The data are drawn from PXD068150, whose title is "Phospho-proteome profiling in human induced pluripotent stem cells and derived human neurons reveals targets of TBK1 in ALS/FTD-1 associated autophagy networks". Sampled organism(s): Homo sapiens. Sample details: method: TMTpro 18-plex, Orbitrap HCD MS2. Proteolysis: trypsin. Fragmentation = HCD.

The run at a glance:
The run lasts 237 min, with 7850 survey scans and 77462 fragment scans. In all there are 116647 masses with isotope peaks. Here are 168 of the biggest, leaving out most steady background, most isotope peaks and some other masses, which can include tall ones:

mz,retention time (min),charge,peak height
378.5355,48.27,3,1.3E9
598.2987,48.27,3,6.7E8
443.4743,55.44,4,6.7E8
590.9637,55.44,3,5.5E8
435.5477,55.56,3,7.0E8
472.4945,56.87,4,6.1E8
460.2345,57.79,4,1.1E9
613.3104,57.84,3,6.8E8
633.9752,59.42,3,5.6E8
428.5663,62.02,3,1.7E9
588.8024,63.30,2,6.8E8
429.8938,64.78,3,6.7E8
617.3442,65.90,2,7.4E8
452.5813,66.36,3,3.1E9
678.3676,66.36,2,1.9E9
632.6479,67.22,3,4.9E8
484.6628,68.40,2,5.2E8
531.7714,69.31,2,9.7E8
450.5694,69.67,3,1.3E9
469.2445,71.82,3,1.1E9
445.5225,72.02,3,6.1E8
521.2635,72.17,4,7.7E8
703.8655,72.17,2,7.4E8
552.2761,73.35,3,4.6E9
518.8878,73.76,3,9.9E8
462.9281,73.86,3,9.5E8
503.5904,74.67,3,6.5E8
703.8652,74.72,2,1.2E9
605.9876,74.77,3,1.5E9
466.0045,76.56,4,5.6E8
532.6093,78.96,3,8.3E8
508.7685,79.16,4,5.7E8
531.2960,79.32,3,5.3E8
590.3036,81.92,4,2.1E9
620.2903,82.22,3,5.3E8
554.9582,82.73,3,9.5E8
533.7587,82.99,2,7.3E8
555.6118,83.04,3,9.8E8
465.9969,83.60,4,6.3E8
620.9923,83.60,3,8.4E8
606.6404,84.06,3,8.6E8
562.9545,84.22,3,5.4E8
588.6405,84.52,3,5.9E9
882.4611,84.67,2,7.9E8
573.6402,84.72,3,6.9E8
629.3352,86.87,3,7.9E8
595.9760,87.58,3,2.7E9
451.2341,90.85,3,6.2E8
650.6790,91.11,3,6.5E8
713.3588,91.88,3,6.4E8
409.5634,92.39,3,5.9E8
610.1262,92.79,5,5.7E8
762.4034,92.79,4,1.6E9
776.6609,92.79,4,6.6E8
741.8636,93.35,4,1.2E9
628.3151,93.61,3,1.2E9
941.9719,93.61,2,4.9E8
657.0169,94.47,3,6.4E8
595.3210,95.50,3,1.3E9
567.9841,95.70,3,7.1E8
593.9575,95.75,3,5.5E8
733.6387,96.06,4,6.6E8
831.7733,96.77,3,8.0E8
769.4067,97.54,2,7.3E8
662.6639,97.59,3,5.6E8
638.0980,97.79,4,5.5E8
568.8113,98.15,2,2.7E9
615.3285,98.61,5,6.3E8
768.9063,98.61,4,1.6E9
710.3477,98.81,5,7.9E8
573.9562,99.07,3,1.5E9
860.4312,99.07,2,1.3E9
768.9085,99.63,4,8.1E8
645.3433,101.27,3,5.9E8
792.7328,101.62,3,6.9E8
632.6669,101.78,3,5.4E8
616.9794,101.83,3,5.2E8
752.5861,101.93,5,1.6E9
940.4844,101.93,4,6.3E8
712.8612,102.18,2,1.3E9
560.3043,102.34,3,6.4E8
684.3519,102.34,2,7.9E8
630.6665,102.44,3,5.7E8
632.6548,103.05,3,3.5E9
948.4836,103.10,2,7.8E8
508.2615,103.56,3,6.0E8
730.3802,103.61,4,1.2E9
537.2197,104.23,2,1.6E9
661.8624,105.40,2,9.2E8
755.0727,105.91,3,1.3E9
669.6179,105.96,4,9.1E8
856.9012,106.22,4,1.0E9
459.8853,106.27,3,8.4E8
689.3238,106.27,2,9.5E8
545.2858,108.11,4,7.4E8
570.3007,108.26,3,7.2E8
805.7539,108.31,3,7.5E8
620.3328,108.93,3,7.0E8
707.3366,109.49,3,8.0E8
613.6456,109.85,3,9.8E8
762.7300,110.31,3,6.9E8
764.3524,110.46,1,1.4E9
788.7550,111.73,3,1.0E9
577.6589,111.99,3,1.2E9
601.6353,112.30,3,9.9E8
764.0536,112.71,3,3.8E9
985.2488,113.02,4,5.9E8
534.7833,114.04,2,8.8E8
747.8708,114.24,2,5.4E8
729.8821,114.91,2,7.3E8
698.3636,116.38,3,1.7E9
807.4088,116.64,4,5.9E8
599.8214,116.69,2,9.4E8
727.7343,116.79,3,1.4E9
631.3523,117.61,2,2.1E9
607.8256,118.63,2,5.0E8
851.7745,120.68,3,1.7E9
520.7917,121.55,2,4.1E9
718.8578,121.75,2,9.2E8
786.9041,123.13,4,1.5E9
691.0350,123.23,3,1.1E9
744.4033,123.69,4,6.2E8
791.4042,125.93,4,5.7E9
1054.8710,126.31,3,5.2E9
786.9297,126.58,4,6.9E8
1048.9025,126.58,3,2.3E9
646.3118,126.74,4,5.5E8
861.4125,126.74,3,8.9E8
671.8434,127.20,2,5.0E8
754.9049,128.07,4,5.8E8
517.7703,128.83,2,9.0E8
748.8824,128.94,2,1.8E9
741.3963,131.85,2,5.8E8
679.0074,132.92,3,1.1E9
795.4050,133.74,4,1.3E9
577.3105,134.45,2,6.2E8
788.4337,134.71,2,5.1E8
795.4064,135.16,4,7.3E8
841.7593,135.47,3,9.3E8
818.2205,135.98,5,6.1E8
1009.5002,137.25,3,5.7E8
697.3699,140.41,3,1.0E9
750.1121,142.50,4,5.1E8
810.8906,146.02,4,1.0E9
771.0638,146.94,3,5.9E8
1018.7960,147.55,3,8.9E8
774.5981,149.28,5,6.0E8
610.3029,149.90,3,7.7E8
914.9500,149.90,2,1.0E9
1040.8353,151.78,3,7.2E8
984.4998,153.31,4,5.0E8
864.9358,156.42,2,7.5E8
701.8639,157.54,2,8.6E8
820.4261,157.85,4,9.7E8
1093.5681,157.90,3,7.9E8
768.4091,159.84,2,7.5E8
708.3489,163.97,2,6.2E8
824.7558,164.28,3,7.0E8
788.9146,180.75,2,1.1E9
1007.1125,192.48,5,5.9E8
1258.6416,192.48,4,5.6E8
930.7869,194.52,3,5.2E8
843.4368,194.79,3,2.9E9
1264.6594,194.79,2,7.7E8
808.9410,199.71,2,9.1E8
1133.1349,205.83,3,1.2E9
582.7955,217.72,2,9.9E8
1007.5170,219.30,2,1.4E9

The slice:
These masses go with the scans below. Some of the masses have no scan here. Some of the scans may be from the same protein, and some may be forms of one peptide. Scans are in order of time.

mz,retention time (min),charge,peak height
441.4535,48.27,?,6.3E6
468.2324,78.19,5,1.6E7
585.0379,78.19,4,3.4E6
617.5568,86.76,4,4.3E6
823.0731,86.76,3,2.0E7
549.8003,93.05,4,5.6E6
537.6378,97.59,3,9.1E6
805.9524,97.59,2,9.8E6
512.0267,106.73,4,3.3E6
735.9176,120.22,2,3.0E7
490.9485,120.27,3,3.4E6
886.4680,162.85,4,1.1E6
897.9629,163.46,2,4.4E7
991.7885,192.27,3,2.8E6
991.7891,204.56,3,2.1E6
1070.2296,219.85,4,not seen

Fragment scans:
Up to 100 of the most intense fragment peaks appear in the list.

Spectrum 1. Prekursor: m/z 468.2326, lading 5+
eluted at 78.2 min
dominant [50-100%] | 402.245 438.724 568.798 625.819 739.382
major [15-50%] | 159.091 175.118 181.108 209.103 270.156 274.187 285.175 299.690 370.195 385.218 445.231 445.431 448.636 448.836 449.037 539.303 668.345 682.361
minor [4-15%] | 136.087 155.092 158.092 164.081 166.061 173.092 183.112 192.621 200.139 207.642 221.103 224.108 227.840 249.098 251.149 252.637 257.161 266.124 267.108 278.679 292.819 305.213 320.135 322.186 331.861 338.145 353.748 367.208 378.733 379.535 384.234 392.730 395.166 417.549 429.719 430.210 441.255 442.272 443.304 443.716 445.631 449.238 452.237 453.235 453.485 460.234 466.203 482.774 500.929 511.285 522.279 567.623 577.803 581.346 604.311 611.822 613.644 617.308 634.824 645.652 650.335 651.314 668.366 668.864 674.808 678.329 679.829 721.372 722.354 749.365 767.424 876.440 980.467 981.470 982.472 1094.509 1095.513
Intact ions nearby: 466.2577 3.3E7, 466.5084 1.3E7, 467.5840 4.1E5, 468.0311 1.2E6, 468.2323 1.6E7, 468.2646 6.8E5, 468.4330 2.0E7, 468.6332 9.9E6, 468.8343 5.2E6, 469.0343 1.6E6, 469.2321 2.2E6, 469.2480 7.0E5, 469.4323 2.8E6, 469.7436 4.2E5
Matched peaks: 175.118 is y1+ +R, 274.187 is y2+ +V, 402.245 is y3+ +Q, 539.303 is y4+ +H, 270.156 is y4++, 668.345 is y5+ +E, 739.382 is y6+ +A, 370.195 is y6++, 876.440 is y7+ +H, 438.724 is y7++, 292.819 is y7+++, 442.272 is b1+ +[+304.2071]-H, 299.690 is b2++ +R, 392.730 is b3++ +W, 441.255 is b4++ +P, 674.808 is b8++, 158.092 is y1-NH3+, 257.161 is y2-NH3+, 384.234 is y3-H2O+, 385.218 is y3-NH3+, 522.279 is y4-NH3+, 650.335 is y5-H2O+, 651.314 is y5-NH3+, 721.372 is y6-H2O+, 722.354 is y6-NH3+, 429.719 is y7-H2O++, 430.210 is y7-NH3++, 679.829 is y12-H3PO4++, 581.346 is b2-NH3+, 767.424 is b3-NH3+, 482.774 is b5-H3PO4++, 511.285 is b6-H3PO4++, 568.798 is b7-H3PO4++, 625.819 is b8-H3PO4++, 682.361 is b9-H3PO4++, 448.636 is prec-H3PO4^5, 181.108 is int. HA-CO, 209.103 is int. HA, 249.098 is int. EH-H2O, 251.149 is int. IH, 266.124 is int. HQ, 267.108 is int. EH, 320.135 is int. HAE-H2O, 322.186 is int. IHA, 338.145 is int. HAE, 395.166 is int. EHQ, 466.203 is int. AEHQ, 159.091 is imm. W, 305.213 is cleaved tag, 448.836 is prec-H3PO4^5 M+1, 449.037 is prec-H3PO4^5 M+2, 449.238 is prec-H3PO4^5 M+3
Best candidate: [+304.2071]-HRWPT[+79.9663]GDNIHAEHQVR
Confidence: 0.99

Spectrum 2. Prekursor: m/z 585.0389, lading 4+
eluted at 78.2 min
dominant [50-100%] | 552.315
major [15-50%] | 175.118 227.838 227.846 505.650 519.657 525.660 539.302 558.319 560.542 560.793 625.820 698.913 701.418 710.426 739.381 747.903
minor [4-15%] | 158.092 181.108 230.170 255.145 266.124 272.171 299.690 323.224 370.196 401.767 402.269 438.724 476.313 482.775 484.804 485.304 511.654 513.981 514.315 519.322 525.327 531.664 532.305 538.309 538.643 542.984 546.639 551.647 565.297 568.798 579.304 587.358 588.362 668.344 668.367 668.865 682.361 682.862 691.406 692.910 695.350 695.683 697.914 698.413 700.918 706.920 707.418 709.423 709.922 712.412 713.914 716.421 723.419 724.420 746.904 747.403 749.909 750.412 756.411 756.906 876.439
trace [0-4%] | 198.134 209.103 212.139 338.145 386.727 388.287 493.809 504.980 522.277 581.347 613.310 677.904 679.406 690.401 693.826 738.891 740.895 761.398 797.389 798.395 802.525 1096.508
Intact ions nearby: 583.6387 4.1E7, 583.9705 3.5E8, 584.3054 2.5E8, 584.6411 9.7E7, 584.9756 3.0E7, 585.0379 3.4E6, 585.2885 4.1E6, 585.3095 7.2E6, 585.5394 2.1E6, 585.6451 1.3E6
Same neutral mass as scan 1, in a different charge state and at about the same time. Shared peaks include that scan's b2++, y1+, y4+, y5+, y6+, y6++, y7+ and y7++.
Matched peaks: 175.118 is y1+ +R, 539.302 is y4+ +HQV, 668.344 is y5+ +E, 739.381 is y6+ +A, 370.196 is y6++, 876.439 is y7+ +H, 438.724 is y7++, 299.690 is b2++ +[+304.2071]-HR, 158.092 is y1-NH3+, 522.277 is y4-NH3+, 581.347 is b2-NH3+, 482.775 is b5-H3PO4++, 568.798 is b7-H3PO4++, 625.820 is b8-H3PO4++, 682.361 is b9-H3PO4++, 560.542 is prec-H3PO4++++, 560.793 is prec-H3PO4++++ M+1, 682.862 is b9-H3PO4++ M+1
Best candidate: [+304.2071]-HRWPT[+79.9663]GDNIHAEHQVR
Confidence: 0.99

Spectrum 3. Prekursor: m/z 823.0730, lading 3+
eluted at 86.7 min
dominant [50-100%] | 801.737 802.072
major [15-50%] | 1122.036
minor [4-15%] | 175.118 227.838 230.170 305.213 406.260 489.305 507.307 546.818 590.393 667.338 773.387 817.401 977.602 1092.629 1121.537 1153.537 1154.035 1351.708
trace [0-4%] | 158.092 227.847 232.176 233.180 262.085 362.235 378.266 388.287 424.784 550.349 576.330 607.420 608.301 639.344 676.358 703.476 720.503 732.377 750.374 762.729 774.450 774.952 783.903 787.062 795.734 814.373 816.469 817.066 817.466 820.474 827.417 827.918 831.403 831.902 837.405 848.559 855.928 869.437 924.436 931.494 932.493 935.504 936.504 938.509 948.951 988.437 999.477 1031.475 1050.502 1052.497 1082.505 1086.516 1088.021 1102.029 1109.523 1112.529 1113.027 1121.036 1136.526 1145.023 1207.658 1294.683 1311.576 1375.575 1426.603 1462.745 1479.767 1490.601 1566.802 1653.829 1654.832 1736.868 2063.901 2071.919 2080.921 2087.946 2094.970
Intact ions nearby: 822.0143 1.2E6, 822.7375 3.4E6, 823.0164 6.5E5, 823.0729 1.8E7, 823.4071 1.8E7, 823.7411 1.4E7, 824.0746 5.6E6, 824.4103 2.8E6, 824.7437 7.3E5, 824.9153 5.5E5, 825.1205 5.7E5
Matched peaks: 175.118 is y1+ +R, 607.420 is y2+ +K[+304.2071], 720.503 is y3+ +I, 848.559 is y4+ +Q, 424.784 is y4++, 977.602 is y5+ +E, 489.305 is y5++, 1092.629 is y6+ +D, 546.818 is y6++, 1207.658 is y7+ +D, 1294.683 is y8+ +S, 1351.708 is y9+ +G, 676.358 is y9++, 1479.767 is y10+ +Q, 1566.802 is y11+ +S, 783.903 is y11++, 1653.829 is y12+ +S, 827.417 is y12++, 1031.475 is y15++ +TC[+57.0215]M[+15.9949], 406.260 is b1+ +[+304.2071]-T, 507.307 is b2+ +T, 667.338 is b3+ +C[+57.0215], 814.373 is b4+ +M[+15.9949], 988.437 is b6+ +SS, 1375.575 is b10+, 1490.601 is b11+ +D, 158.092 is y1-NH3+, 590.393 is y2-NH3+, 703.476 is y3-NH3+, 1462.745 is y10-NH3+, 1736.868 is y13-CH4SO+, 999.477 is y15-CH4SO++, 750.374 is b4-CH4SO+, 837.405 is b5-CH4SO+, 924.436 is b6-CH4SO+, 1052.497 is b7-CH4SO+, 1109.523 is b8-CH4SO+, 1311.576 is b10-CH4SO+, 1426.603 is b11-CH4SO+, 378.266 is a1+, 639.344 is a3+, 801.737 is prec-CH4SO+++, 817.066 is prec-H2O+++, 817.401 is prec-NH3+++, 305.213 is cleaved tag, 802.072 is prec-CH4SO+++ M+1, 827.918 is y12++ M+1, 1654.832 is y12+ M+1
Best candidate: [+304.2071]-TTC[+57.0215]M[+15.9949]SSQGSDDEQIK[+304.2071]R
Confidence: 0.99

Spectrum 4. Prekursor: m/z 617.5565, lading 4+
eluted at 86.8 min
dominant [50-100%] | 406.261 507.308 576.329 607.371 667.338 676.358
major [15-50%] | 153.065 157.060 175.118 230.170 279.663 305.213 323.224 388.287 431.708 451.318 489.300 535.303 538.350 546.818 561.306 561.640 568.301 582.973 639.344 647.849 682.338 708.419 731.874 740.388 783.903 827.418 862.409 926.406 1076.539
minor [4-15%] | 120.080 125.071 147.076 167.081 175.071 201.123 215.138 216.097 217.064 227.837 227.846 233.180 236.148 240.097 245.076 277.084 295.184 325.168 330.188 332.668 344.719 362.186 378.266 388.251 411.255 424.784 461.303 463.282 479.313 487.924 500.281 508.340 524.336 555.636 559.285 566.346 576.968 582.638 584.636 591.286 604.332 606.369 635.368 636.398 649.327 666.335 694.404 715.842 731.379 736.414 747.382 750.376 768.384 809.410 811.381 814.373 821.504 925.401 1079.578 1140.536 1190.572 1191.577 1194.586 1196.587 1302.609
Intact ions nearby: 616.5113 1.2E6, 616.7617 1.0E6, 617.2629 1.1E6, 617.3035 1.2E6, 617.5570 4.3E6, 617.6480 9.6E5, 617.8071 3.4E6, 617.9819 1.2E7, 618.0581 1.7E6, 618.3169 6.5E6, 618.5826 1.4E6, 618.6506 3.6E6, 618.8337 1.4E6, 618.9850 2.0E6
Same neutral mass as scan 3, in a different charge state and at about the same time. Recurring here: that scan's b4+, y1+, y4++, y5++, y6++, y9++, y11++ and y12++.
Matched peaks: 175.118 is y1+ +R, 424.784 is y4++ +QIK[+304.2071], 489.300 is y5++ +E, 546.818 is y6++ +D, 604.332 is y7++ +D, 647.849 is y8++ +S, 676.358 is y9++ +G, 740.388 is y10++ +Q, 783.903 is y11++ +S, 827.418 is y12++ +S, 406.261 is b1+ +[+304.2071]-T, 507.308 is b2+ +T, 667.338 is b3+ +C[+57.0215], 814.373 is b4+ +M[+15.9949], 731.379 is y10-H2O++, 731.874 is y10-NH3++, 649.327 is b3-H2O+, 750.376 is b4-CH4SO+, 378.266 is a1+, 479.313 is a2+, 639.344 is a3+, 305.213 is cleaved tag
Best candidate: [+304.2071]-TTC[+57.0215]M[+15.9949]SSQGSDDEQIK[+304.2071]R
Confidence: 0.99

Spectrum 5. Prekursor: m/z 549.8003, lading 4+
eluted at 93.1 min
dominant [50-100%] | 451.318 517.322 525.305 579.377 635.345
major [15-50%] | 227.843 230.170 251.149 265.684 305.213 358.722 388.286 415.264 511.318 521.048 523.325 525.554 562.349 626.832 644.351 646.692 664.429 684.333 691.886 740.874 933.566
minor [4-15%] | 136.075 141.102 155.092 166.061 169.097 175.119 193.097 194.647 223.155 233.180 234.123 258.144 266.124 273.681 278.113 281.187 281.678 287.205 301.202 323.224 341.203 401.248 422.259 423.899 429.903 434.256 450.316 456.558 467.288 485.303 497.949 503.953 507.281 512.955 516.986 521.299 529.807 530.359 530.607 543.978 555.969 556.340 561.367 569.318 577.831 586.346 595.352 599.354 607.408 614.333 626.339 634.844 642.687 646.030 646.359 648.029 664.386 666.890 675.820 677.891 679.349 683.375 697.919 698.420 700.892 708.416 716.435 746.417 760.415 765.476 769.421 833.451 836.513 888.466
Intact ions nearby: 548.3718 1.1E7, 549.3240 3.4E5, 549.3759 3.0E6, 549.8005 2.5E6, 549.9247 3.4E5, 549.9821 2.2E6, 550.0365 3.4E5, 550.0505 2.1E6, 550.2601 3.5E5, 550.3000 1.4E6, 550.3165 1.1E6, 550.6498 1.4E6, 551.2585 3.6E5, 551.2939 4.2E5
Matched peaks: 451.318 is y1+ +K[+304.2071], 579.377 is y2+ +Q, 716.435 is y3+ +H, 358.722 is y3++, 415.264 is y4++ +L, 434.256 is b1+ +[+304.2071]-E, 422.259 is b4++ +RPR, 684.333 is b8++, 456.558 is b8+++, 740.874 is b9++ +L, 561.367 is y2-H2O+, 562.349 is y2-NH3+, 281.678 is y2-NH3++, 698.420 is y3-H2O+, 577.831 is b7-H3PO4++, 635.345 is b8-H3PO4++, 675.820 is b8-NH3++, 691.886 is b9-H3PO4++, 760.415 is b10-H3PO4++, 525.305 is prec-H3PO4++++, 305.213 is cleaved tag, 525.554 is prec-H3PO4++++ M+1
Best candidate: [+304.2071]-ERPRS[+79.9663]LEDLHQK[+304.2071]
Confidence: 0.99

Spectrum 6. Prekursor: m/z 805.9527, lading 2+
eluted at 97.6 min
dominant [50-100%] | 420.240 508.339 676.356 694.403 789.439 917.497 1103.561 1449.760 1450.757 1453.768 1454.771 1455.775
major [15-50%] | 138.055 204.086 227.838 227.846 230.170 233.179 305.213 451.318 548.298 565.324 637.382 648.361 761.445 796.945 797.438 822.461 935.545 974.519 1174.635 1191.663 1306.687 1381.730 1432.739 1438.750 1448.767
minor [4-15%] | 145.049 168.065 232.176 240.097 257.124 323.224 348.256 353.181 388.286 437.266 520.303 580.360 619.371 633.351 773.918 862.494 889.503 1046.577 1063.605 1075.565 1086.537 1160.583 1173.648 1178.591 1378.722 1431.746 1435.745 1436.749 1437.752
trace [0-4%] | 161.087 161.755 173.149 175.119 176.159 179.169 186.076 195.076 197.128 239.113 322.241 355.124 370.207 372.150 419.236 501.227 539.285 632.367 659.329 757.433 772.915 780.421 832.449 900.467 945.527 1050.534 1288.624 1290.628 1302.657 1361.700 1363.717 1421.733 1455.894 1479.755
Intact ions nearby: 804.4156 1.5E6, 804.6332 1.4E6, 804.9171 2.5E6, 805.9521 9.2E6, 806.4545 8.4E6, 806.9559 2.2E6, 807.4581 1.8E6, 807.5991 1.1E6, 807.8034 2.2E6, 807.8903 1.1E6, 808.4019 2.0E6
Matched peaks: 451.318 is y1+ +K[+304.2071], 508.339 is y2+ +G, 637.382 is y3+ +E, 694.403 is y4+ +G, 822.461 is y5+ +Q, 935.545 is y6+ +L, 1063.605 is y7+ +Q, 1191.663 is y8+ +Q, 420.240 is b1+ +[+304.2071]-D, 548.298 is b2+ +Q, 676.356 is b3+ +Q, 789.439 is b4+ +L, 917.497 is b5+ +Q, 974.519 is b6+ +G, 1103.561 is b7+ +E, 1160.583 is b8+ +G, 619.371 is y3-H2O+, 1046.577 is y7-NH3+, 1173.648 is y8-H2O+, 1174.635 is y8-NH3+, 659.329 is b3-NH3+, 900.467 is b5-NH3+, 1086.537 is b7-NH3+, 520.303 is a2+, 648.361 is a3+, 761.445 is a4+, 889.503 is a5+, 1075.565 is a7+, 796.945 is prec-H2O++, 797.438 is prec-NH3++, 257.124 is int. QQ, 370.207 is int. QQL, 372.150 is int. QGEG, 305.213 is cleaved tag
Best candidate: [+304.2071]-DQQLQGEGK[+304.2071]
Confidence: 0.99

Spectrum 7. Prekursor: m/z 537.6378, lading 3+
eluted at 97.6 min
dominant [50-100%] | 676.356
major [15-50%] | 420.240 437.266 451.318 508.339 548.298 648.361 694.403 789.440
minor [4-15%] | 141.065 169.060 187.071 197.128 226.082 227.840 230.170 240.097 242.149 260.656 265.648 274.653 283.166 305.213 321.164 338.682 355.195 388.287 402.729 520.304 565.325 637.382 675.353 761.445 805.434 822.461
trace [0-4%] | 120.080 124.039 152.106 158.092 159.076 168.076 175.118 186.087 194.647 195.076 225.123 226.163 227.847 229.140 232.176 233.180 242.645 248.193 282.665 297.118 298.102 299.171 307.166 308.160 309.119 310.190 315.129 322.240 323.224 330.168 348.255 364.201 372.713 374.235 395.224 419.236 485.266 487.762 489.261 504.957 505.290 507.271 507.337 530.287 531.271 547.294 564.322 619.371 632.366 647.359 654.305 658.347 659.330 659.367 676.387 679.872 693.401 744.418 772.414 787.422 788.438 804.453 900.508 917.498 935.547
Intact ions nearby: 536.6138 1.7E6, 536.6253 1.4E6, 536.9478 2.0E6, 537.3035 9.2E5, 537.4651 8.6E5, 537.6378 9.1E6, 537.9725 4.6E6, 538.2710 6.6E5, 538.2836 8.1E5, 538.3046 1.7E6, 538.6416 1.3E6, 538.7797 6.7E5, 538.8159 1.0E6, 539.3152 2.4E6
Same neutral mass as scan 6, in a different charge state and at about the same time. Recurring here: that scan's b4+, b5+, y1+, y2+, y3+, y4+, y5+ and y6+.
Matched peaks: 451.318 is y1+ +K[+304.2071], 226.163 is y1++, 508.339 is y2+ +G, 637.382 is y3+ +E, 694.403 is y4+ +G, 822.461 is y5+ +Q, 935.547 is y6+ +L, 420.240 is b1+ +[+304.2071]-D, 548.298 is b2+ +Q, 676.356 is b3+ +Q, 789.440 is b4+ +L, 917.498 is b5+ +Q, 619.371 is y3-H2O+, 310.190 is y3-H2O++, 676.387 is y4-H2O+, 804.453 is y5-H2O+, 805.434 is y5-NH3+, 402.729 is y5-H2O++, 530.287 is b2-H2O+, 531.271 is b2-NH3+, 658.347 is b3-H2O+, 659.330 is b3-NH3+, 772.414 is b4-NH3+, 520.304 is a2+, 648.361 is a3+, 761.445 is a4+, 158.092 is int. QG-CO, 159.076 is int. GE-CO, 169.060 is int. GE-H2O, 186.087 is int. QG, 187.071 is int. GE, 242.149 is int. QL, 297.118 is int. QGE-H2O, 299.171 is int. LQG, 315.129 is int. QGE, 305.213 is cleaved tag
Best candidate: [+304.2071]-DQQLQGEGK[+304.2071]
Confidence: 0.99

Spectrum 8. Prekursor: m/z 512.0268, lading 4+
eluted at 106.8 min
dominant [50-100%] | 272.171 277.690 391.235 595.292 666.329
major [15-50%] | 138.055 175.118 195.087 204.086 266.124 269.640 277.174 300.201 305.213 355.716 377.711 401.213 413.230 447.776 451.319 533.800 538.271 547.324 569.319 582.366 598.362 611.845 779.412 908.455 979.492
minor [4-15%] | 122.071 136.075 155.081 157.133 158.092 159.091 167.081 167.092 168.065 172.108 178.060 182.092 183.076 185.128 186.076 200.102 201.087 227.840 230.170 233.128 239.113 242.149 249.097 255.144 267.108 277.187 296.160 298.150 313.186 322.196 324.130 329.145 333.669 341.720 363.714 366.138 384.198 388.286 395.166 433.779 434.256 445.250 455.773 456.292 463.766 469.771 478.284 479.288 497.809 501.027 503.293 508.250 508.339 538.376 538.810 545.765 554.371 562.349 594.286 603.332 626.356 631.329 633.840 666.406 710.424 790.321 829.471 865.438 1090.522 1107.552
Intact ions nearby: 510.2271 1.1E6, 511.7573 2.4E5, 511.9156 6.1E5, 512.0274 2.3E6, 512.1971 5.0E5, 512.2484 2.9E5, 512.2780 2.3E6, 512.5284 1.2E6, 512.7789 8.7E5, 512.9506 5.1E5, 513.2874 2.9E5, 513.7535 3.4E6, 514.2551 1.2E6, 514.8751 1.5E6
Matched peaks: 175.118 is y1+ +R, 272.171 is y2+ +P, 538.271 is y4+ +EH, 269.640 is y4++, 666.329 is y5+ +Q, 333.669 is y5++, 779.412 is y6+ +L, 979.492 is y8+ +EA, 533.800 is b6++, 633.840 is b8++ +EA, 158.092 is y1-NH3+, 255.144 is y2-NH3+, 313.186 is int. ALQ, 395.166 is int. QEH, 508.250 is int. LQEH, 305.213 is cleaved tag
Best candidate: [+304.2071]-RVFEMVEALQEHPR
Confidence: 0.80
Other possibilities: [+304.2071]-RVFEMVAELQEHPR, probability 0.05
Two adjacent residues could be the other way round.

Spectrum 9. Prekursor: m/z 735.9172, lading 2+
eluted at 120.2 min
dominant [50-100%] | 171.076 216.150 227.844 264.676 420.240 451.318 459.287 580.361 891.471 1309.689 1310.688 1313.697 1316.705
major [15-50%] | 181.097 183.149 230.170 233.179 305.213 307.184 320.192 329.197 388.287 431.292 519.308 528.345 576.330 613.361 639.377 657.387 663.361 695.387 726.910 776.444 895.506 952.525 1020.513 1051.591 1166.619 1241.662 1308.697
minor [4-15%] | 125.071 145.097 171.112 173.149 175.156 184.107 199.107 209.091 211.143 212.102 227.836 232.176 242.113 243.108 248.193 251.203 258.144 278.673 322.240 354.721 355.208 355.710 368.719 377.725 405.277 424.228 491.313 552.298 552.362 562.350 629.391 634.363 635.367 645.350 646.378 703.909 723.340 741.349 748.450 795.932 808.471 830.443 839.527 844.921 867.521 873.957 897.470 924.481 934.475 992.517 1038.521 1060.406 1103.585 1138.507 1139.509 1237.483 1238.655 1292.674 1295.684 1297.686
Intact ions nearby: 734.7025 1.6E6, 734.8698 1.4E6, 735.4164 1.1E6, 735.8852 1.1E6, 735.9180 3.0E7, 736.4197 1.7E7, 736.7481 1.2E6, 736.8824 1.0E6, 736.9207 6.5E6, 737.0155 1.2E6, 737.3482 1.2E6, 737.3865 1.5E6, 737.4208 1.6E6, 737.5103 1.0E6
Matched peaks: 451.318 is y1+ +K[+304.2071], 580.361 is y2+ +E, 695.387 is y3+ +D, 808.471 is y4+ +L, 895.506 is y5+ +S, 952.525 is y6+ +G, 1051.591 is y7+ +V, 420.240 is b1+ +[+304.2071]-D, 519.308 is b2+ +V, 576.330 is b3+ +G, 663.361 is b4+ +S, 776.444 is b5+ +L, 891.471 is b6+ +D, 1020.513 is b7+ +E, 562.350 is y2-H2O+, 645.350 is b4-H2O+, 491.313 is a2+, 635.367 is a4+, 748.450 is a5+, 992.517 is a7+, 726.910 is prec-H2O++, 258.144 is int. GSL, 305.213 is cleaved tag
Best candidate: [+304.2071]-DVGSLDEK[+304.2071]
Confidence: 0.99

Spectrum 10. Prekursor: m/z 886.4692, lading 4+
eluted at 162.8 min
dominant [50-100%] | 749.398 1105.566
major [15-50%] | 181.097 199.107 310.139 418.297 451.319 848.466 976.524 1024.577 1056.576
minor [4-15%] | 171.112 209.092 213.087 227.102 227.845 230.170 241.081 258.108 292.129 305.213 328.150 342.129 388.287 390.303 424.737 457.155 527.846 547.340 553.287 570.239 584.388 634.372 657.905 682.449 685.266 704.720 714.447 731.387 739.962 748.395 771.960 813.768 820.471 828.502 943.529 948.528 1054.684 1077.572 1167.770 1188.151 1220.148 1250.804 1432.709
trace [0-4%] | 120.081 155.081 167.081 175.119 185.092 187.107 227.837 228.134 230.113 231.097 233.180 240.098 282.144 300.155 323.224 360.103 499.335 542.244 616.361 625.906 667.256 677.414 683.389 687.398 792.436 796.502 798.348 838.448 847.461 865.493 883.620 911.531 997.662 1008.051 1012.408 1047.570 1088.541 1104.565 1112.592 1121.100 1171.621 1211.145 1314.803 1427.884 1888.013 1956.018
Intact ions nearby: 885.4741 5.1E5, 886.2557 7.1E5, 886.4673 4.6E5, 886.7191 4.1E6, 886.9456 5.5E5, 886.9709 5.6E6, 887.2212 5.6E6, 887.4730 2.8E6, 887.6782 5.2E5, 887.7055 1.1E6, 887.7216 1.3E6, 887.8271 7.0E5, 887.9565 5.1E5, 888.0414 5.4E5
Matched peaks: 451.319 is y1+ +K[+304.2071], 883.620 is y2+ +K[+304.2071], 1167.770 is y4+ +QR, 584.388 is y4++, 1427.884 is y6+ +M[+15.9949]L, 714.447 is y6++, 418.297 is b1+ +[+304.2071]-L, 547.340 is b2+ +E, 682.449 is y6-CH4SO++, 390.303 is a1+, 305.213 is cleaved tag
Best candidate: [+304.2071]-LEPHIY[+79.9663]AVADVAY[+79.9663]HAM[+15.9949]LQRK[+304.2071]K[+304.2071] at M+1
Confidence: 0.60

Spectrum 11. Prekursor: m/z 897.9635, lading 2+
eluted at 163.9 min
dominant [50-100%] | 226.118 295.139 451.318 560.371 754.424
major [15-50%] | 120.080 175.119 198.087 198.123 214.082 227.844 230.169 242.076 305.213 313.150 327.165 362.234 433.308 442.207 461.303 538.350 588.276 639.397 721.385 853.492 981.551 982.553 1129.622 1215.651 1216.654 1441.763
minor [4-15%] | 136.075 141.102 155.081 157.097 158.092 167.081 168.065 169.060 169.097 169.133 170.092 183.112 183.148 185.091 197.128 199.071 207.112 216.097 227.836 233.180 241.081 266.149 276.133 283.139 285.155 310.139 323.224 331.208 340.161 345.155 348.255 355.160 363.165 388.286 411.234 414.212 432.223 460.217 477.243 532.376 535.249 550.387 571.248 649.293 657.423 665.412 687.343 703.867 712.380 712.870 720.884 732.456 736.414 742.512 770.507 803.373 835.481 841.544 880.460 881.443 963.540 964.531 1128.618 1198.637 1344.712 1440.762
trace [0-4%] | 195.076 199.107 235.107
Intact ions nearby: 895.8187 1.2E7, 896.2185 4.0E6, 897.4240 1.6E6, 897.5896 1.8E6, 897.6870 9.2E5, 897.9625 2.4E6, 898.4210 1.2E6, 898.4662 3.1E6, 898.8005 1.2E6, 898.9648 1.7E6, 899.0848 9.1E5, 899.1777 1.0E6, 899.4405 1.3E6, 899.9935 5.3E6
Matched peaks: none made
Best candidate: unassigned

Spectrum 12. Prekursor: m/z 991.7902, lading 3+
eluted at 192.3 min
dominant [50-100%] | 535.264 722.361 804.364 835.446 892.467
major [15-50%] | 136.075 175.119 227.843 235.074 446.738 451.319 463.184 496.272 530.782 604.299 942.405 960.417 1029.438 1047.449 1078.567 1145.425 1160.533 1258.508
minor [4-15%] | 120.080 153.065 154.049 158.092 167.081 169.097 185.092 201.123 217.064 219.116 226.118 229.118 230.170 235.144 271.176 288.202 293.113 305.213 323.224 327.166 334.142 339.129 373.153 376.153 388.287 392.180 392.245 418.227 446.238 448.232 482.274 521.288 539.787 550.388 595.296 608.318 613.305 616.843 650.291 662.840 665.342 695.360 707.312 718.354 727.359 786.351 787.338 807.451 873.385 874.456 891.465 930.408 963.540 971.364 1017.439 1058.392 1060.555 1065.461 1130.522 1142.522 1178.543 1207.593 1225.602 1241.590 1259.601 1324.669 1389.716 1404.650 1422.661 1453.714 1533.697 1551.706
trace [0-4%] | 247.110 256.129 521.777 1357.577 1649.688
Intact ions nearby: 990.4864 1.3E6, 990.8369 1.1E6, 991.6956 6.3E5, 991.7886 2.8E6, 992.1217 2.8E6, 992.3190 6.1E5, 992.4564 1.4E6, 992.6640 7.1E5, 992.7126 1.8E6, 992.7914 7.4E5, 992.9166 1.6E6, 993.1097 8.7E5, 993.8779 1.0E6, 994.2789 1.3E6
Matched peaks: 175.119 is y1+ +R, 288.202 is y2+ +L, 448.232 is y3+ +C[+57.0215], 535.264 is y4+ +S, 650.291 is y5+ +D, 707.312 is y6+ +G, 804.364 is y7+ +P, 971.364 is y8+ +S[+79.9663], 1058.392 is y9+ +S, 1145.425 is y10+ +S, 1258.508 is y11+ +L, 1357.577 is y12+ +V, 1649.688 is y14+ +EY, 392.245 is b1+ +[+304.2071]-S, 521.288 is b2+ +E, 608.318 is b3+ +S, 665.342 is b4+ +G, 722.361 is b5+ +G, 835.446 is b6+ +L, 892.467 is b7+ +G, 1078.567 is b9+ +VS, 1225.602 is b10+ +M[+15.9949], 1324.669 is b11+ +V, 1453.714 is b12+ +E, 158.092 is y1-NH3+, 271.176 is y2-NH3+, 786.351 is y7-H2O+, 787.338 is y7-NH3+, 873.385 is y8-H3PO4+, 960.417 is y9-H3PO4+, 1047.449 is y10-H3PO4+, 1160.533 is y11-H3PO4+, 1259.601 is y12-H3PO4+, 1422.661 is y13-H3PO4+, 1551.706 is y14-H3PO4+, 874.456 is b7-H2O+, 1060.555 is b9-H2O+, 1207.593 is b10-H2O+, 1389.716 is b12-CH4SO+, 807.451 is a6+, 201.123 is int. LS, 217.064 is int. SM[+15.9949]-H2O, 219.116 is int. M[+15.9949]V-CO, 229.118 is int. VE, 235.074 is int. SM[+15.9949], 247.110 is int. M[+15.9949]V, 293.113 is int. EY, 334.142 is int. VSM[+15.9949], 376.153 is int. M[+15.9949]VE, 392.180 is int. VEY, 463.184 is int. SM[+15.9949]VE, 136.075 is imm. Y, 305.213 is cleaved tag
Best candidate: [+304.2071]-SESGGLGVSM[+15.9949]VEYVLSSS[+79.9663]PGDSC[+57.0215]LR
Confidence: 0.99

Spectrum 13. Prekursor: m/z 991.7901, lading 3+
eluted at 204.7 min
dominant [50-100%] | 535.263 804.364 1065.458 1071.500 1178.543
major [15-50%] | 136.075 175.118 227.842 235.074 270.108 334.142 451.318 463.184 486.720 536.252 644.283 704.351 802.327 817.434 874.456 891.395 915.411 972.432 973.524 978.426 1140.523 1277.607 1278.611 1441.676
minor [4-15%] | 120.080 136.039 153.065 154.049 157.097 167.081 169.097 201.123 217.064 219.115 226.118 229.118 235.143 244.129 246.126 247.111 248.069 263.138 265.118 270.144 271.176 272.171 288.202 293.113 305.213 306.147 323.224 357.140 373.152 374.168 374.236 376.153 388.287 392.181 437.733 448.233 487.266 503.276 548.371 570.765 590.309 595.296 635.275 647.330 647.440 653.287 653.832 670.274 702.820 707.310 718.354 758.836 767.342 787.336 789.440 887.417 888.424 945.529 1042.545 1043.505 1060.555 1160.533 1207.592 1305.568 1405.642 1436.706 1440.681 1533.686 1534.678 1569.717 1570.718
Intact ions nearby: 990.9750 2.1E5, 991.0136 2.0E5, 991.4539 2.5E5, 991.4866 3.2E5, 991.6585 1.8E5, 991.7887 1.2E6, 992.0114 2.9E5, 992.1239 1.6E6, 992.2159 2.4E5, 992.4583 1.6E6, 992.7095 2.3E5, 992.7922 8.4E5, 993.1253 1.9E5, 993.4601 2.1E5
The same precursor as scan 12, but 12 min later. A modification may sit on another residue here, which would move the fragments between the two sites. The peaks in common include scan 12's y1+, y2+, y3+, y4+, y6+ and y7+.
Matched peaks: 175.118 is y1+ +R, 288.202 is y2+ +L, 448.233 is y3+ +C[+57.0215], 535.263 is y4+ +S, 707.310 is y6+ +GD, 804.364 is y7+ +P, 891.395 is y8+ +S, 978.426 is y9+ +S, 1065.458 is y10+ +S, 1178.543 is y11+ +L, 1277.607 is y12+ +V, 1440.681 is y13+ +Y, 1569.717 is y14+ +E, 802.327 is b5+, 915.411 is b6+ +L, 972.432 is b7+ +G, 1071.500 is b8+ +V, 1305.568 is b10+ +SM[+15.9949], 1533.686 is b12+ +VE, 271.176 is y2-NH3+, 787.336 is y7-NH3+, 1160.533 is y11-H2O+, 503.276 is b2-H3PO4+, 590.309 is b3-H3PO4+, 670.274 is b3-H2O+, 647.330 is b4-H3PO4+, 704.351 is b5-H3PO4+, 817.434 is b6-H3PO4+, 874.456 is b7-H3PO4+, 973.524 is b8-H3PO4+, 1060.555 is b9-H3PO4+, 1140.523 is b9-H2O+, 1207.592 is b10-H3PO4+, 887.417 is a6+, 1043.505 is a8+, 157.097 is int. GV, 201.123 is int. LS, 217.064 is int. SM[+15.9949]-H2O, 219.115 is int. M[+15.9949]V-CO, 226.118 is int. GVS-H2O, 229.118 is int. VE, 235.074 is int. SM[+15.9949], 235.143 is int. YV-CO, 244.129 is int. GVS, 247.111 is int. M[+15.9949]V, 248.069 is int. SC[+57.0215], 263.138 is int. YV, 265.118 is int. EY-CO, 270.108 is int. PGD, 293.113 is int. EY, 334.142 is int. VSM[+15.9949], 357.140 is int. SPGD, 374.168 is int. VEY-H2O, 376.153 is int. M[+15.9949]VE, 392.181 is int. VEY, 463.184 is int. SM[+15.9949]VE, 136.075 is imm. Y, 305.213 is cleaved tag, 1278.611 is y12+ M+1, 1441.676 is y13+ M+1, 1534.678 is b12+ M+1, 1570.718 is y14+ M+1
Best candidate: [+304.2071]-S[+79.9663]ESGGLGVSM[+15.9949]VEYVLSSSPGDSC[+57.0215]LR
Confidence: 0.90
Other possibilities: [+304.2071]-SES[+79.9663]GGLGVSM[+15.9949]VEYVLSSSPGDSC[+57.0215]LR, probability 0.05
The site of the modification is ambiguous.

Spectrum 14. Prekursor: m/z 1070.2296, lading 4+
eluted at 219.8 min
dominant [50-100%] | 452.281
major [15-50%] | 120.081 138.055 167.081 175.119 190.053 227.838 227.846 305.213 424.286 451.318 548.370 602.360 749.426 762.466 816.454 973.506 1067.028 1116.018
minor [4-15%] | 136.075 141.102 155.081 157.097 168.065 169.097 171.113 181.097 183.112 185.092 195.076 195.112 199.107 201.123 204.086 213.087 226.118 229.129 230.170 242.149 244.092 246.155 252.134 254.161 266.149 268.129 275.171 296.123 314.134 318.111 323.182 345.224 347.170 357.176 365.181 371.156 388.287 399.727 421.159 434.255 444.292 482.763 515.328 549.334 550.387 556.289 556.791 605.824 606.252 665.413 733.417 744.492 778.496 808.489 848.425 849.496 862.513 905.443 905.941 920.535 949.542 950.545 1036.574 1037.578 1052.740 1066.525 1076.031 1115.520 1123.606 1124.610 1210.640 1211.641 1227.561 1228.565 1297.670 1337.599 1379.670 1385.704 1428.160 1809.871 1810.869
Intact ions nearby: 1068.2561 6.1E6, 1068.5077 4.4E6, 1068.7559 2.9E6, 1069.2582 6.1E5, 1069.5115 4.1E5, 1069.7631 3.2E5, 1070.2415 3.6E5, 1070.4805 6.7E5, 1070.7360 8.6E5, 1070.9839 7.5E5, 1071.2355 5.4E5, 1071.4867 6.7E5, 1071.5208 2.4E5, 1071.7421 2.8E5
Matched peaks: 175.119 is y1+ +R, 246.155 is y2+ +A, 345.224 is y3+ +V, 444.292 is y4+ +V, 515.328 is y5+ +A, 602.360 is y6+ +S, 749.426 is y7+ +F, 862.513 is y8+ +L, 949.542 is y9+ +S, 1036.574 is y10+ +S, 1123.606 is y11+ +S, 1210.640 is y12+ +S, 605.824 is y12++, 1297.670 is y13+ +S, 1809.871 is y18+, 905.443 is y18++, 1115.520 is y21++ +PRS[+79.9663], 452.281 is b1+ +[+304.2071]-F, 549.334 is b2+ +P, 733.417 is b4+ +PS, 1227.561 is b8+, 229.129 is y2-NH3+, 1066.525 is y21-H3PO4++, 816.454 is b5-H3PO4+, 424.286 is a1+, 266.149 is int. PPA, 296.123 is int. PSE-H2O, 314.134 is int. PSE, 421.159 is int. PRS[+79.9663], 120.081 is imm. F, 305.213 is cleaved tag, 905.941 is y18++ M+1, 950.545 is y9+ M+1, 1037.578 is y10+ M+1, 1067.028 is y21-H3PO4++ M+1, 1124.610 is y11+ M+1, 1228.565 is b8+ M+1, 1810.869 is y18+ M+1
Best candidate: [+304.2071]-FPPST[+79.9663]PSEVLS[+79.9663]PTEDPRS[+79.9663]PPAC[+57.0215]SSSSSSLFSAVVAR
Confidence: 0.70
Other possibilities: [+304.2071]-FPPSTPS[+79.9663]EVLS[+79.9663]PTEDPRS[+79.9663]PPAC[+57.0215]SSSSSSLFSAVVAR, probability 0.10; [+304.2071]-FPPST[+79.9663]PSEVLSPT[+79.9663]EDPRS[+79.9663]PPAC[+57.0215]SSSSSSLFSAVVAR, probability 0.10
The site of the modification is ambiguous.

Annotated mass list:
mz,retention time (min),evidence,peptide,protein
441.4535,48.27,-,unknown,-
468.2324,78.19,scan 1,[+304.2071]-HRWPT[+79.9663]GDNIHAEHQVR,PUM1
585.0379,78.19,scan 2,[+304.2071]-HRWPT[+79.9663]GDNIHAEHQVR,PUM1
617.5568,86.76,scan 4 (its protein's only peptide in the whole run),[+304.2071]-TTC[+57.0215]M[+15.9949]SSQGSDDEQIK[+304.2071]R,SEPTIN10 (rests on one peptide)
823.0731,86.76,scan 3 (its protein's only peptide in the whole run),[+304.2071]-TTC[+57.0215]M[+15.9949]SSQGSDDEQIK[+304.2071]R,SEPTIN10 (rests on one peptide)
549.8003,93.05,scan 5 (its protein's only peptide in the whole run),[+304.2071]-ERPRS[+79.9663]LEDLHQK[+304.2071],MYO9A (rests on one peptide)
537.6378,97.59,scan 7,[+304.2071]-DQQLQGEGK[+304.2071],SERBP1
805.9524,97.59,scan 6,[+304.2071]-DQQLQGEGK[+304.2071],SERBP1
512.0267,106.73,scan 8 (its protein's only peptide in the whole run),[+304.2071]-RVFEMVEALQEHPR (uncertain),"LLGL2, if the peptide is right (rests on one peptide)"
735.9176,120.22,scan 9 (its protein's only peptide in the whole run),[+304.2071]-DVGSLDEK[+304.2071],S100A13 (rests on one peptide)
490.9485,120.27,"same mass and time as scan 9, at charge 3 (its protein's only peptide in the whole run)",[+304.2071]-DVGSLDEK[+304.2071],S100A13 (rests on one peptide)
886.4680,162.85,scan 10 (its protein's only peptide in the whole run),[+304.2071]-LEPHIY[+79.9663]AVADVAY[+79.9663]HAM[+15.9949]LQRK[+304.2071]K[+304.2071] at M+1 (uncertain),"MYO9A, if the peptide is right (rests on one peptide)"
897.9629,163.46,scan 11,unknown,-
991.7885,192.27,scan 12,[+304.2071]-SESGGLGVSM[+15.9949]VEYVLSSS[+79.9663]PGDSC[+57.0215]LR,PUM1
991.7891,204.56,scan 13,[+304.2071]-S[+79.9663]ESGGLGVSM[+15.9949]VEYVLSSSPGDSC[+57.0215]LR (site uncertain),PUM1
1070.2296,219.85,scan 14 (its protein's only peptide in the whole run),[+304.2071]-FPPST[+79.9663]PSEVLS[+79.9663]PTEDPRS[+79.9663]PPAC[+57.0215]SSSSSSLFSAVVAR (site uncertain),ERF (rests on one peptide)

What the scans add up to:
- Scans 1, 2, 12 and 13: 2 peptides of Pumilio homolog 1 (PUM1, Q14671). These scans cover residues 108-123 and 212-236 of its 1186 residues.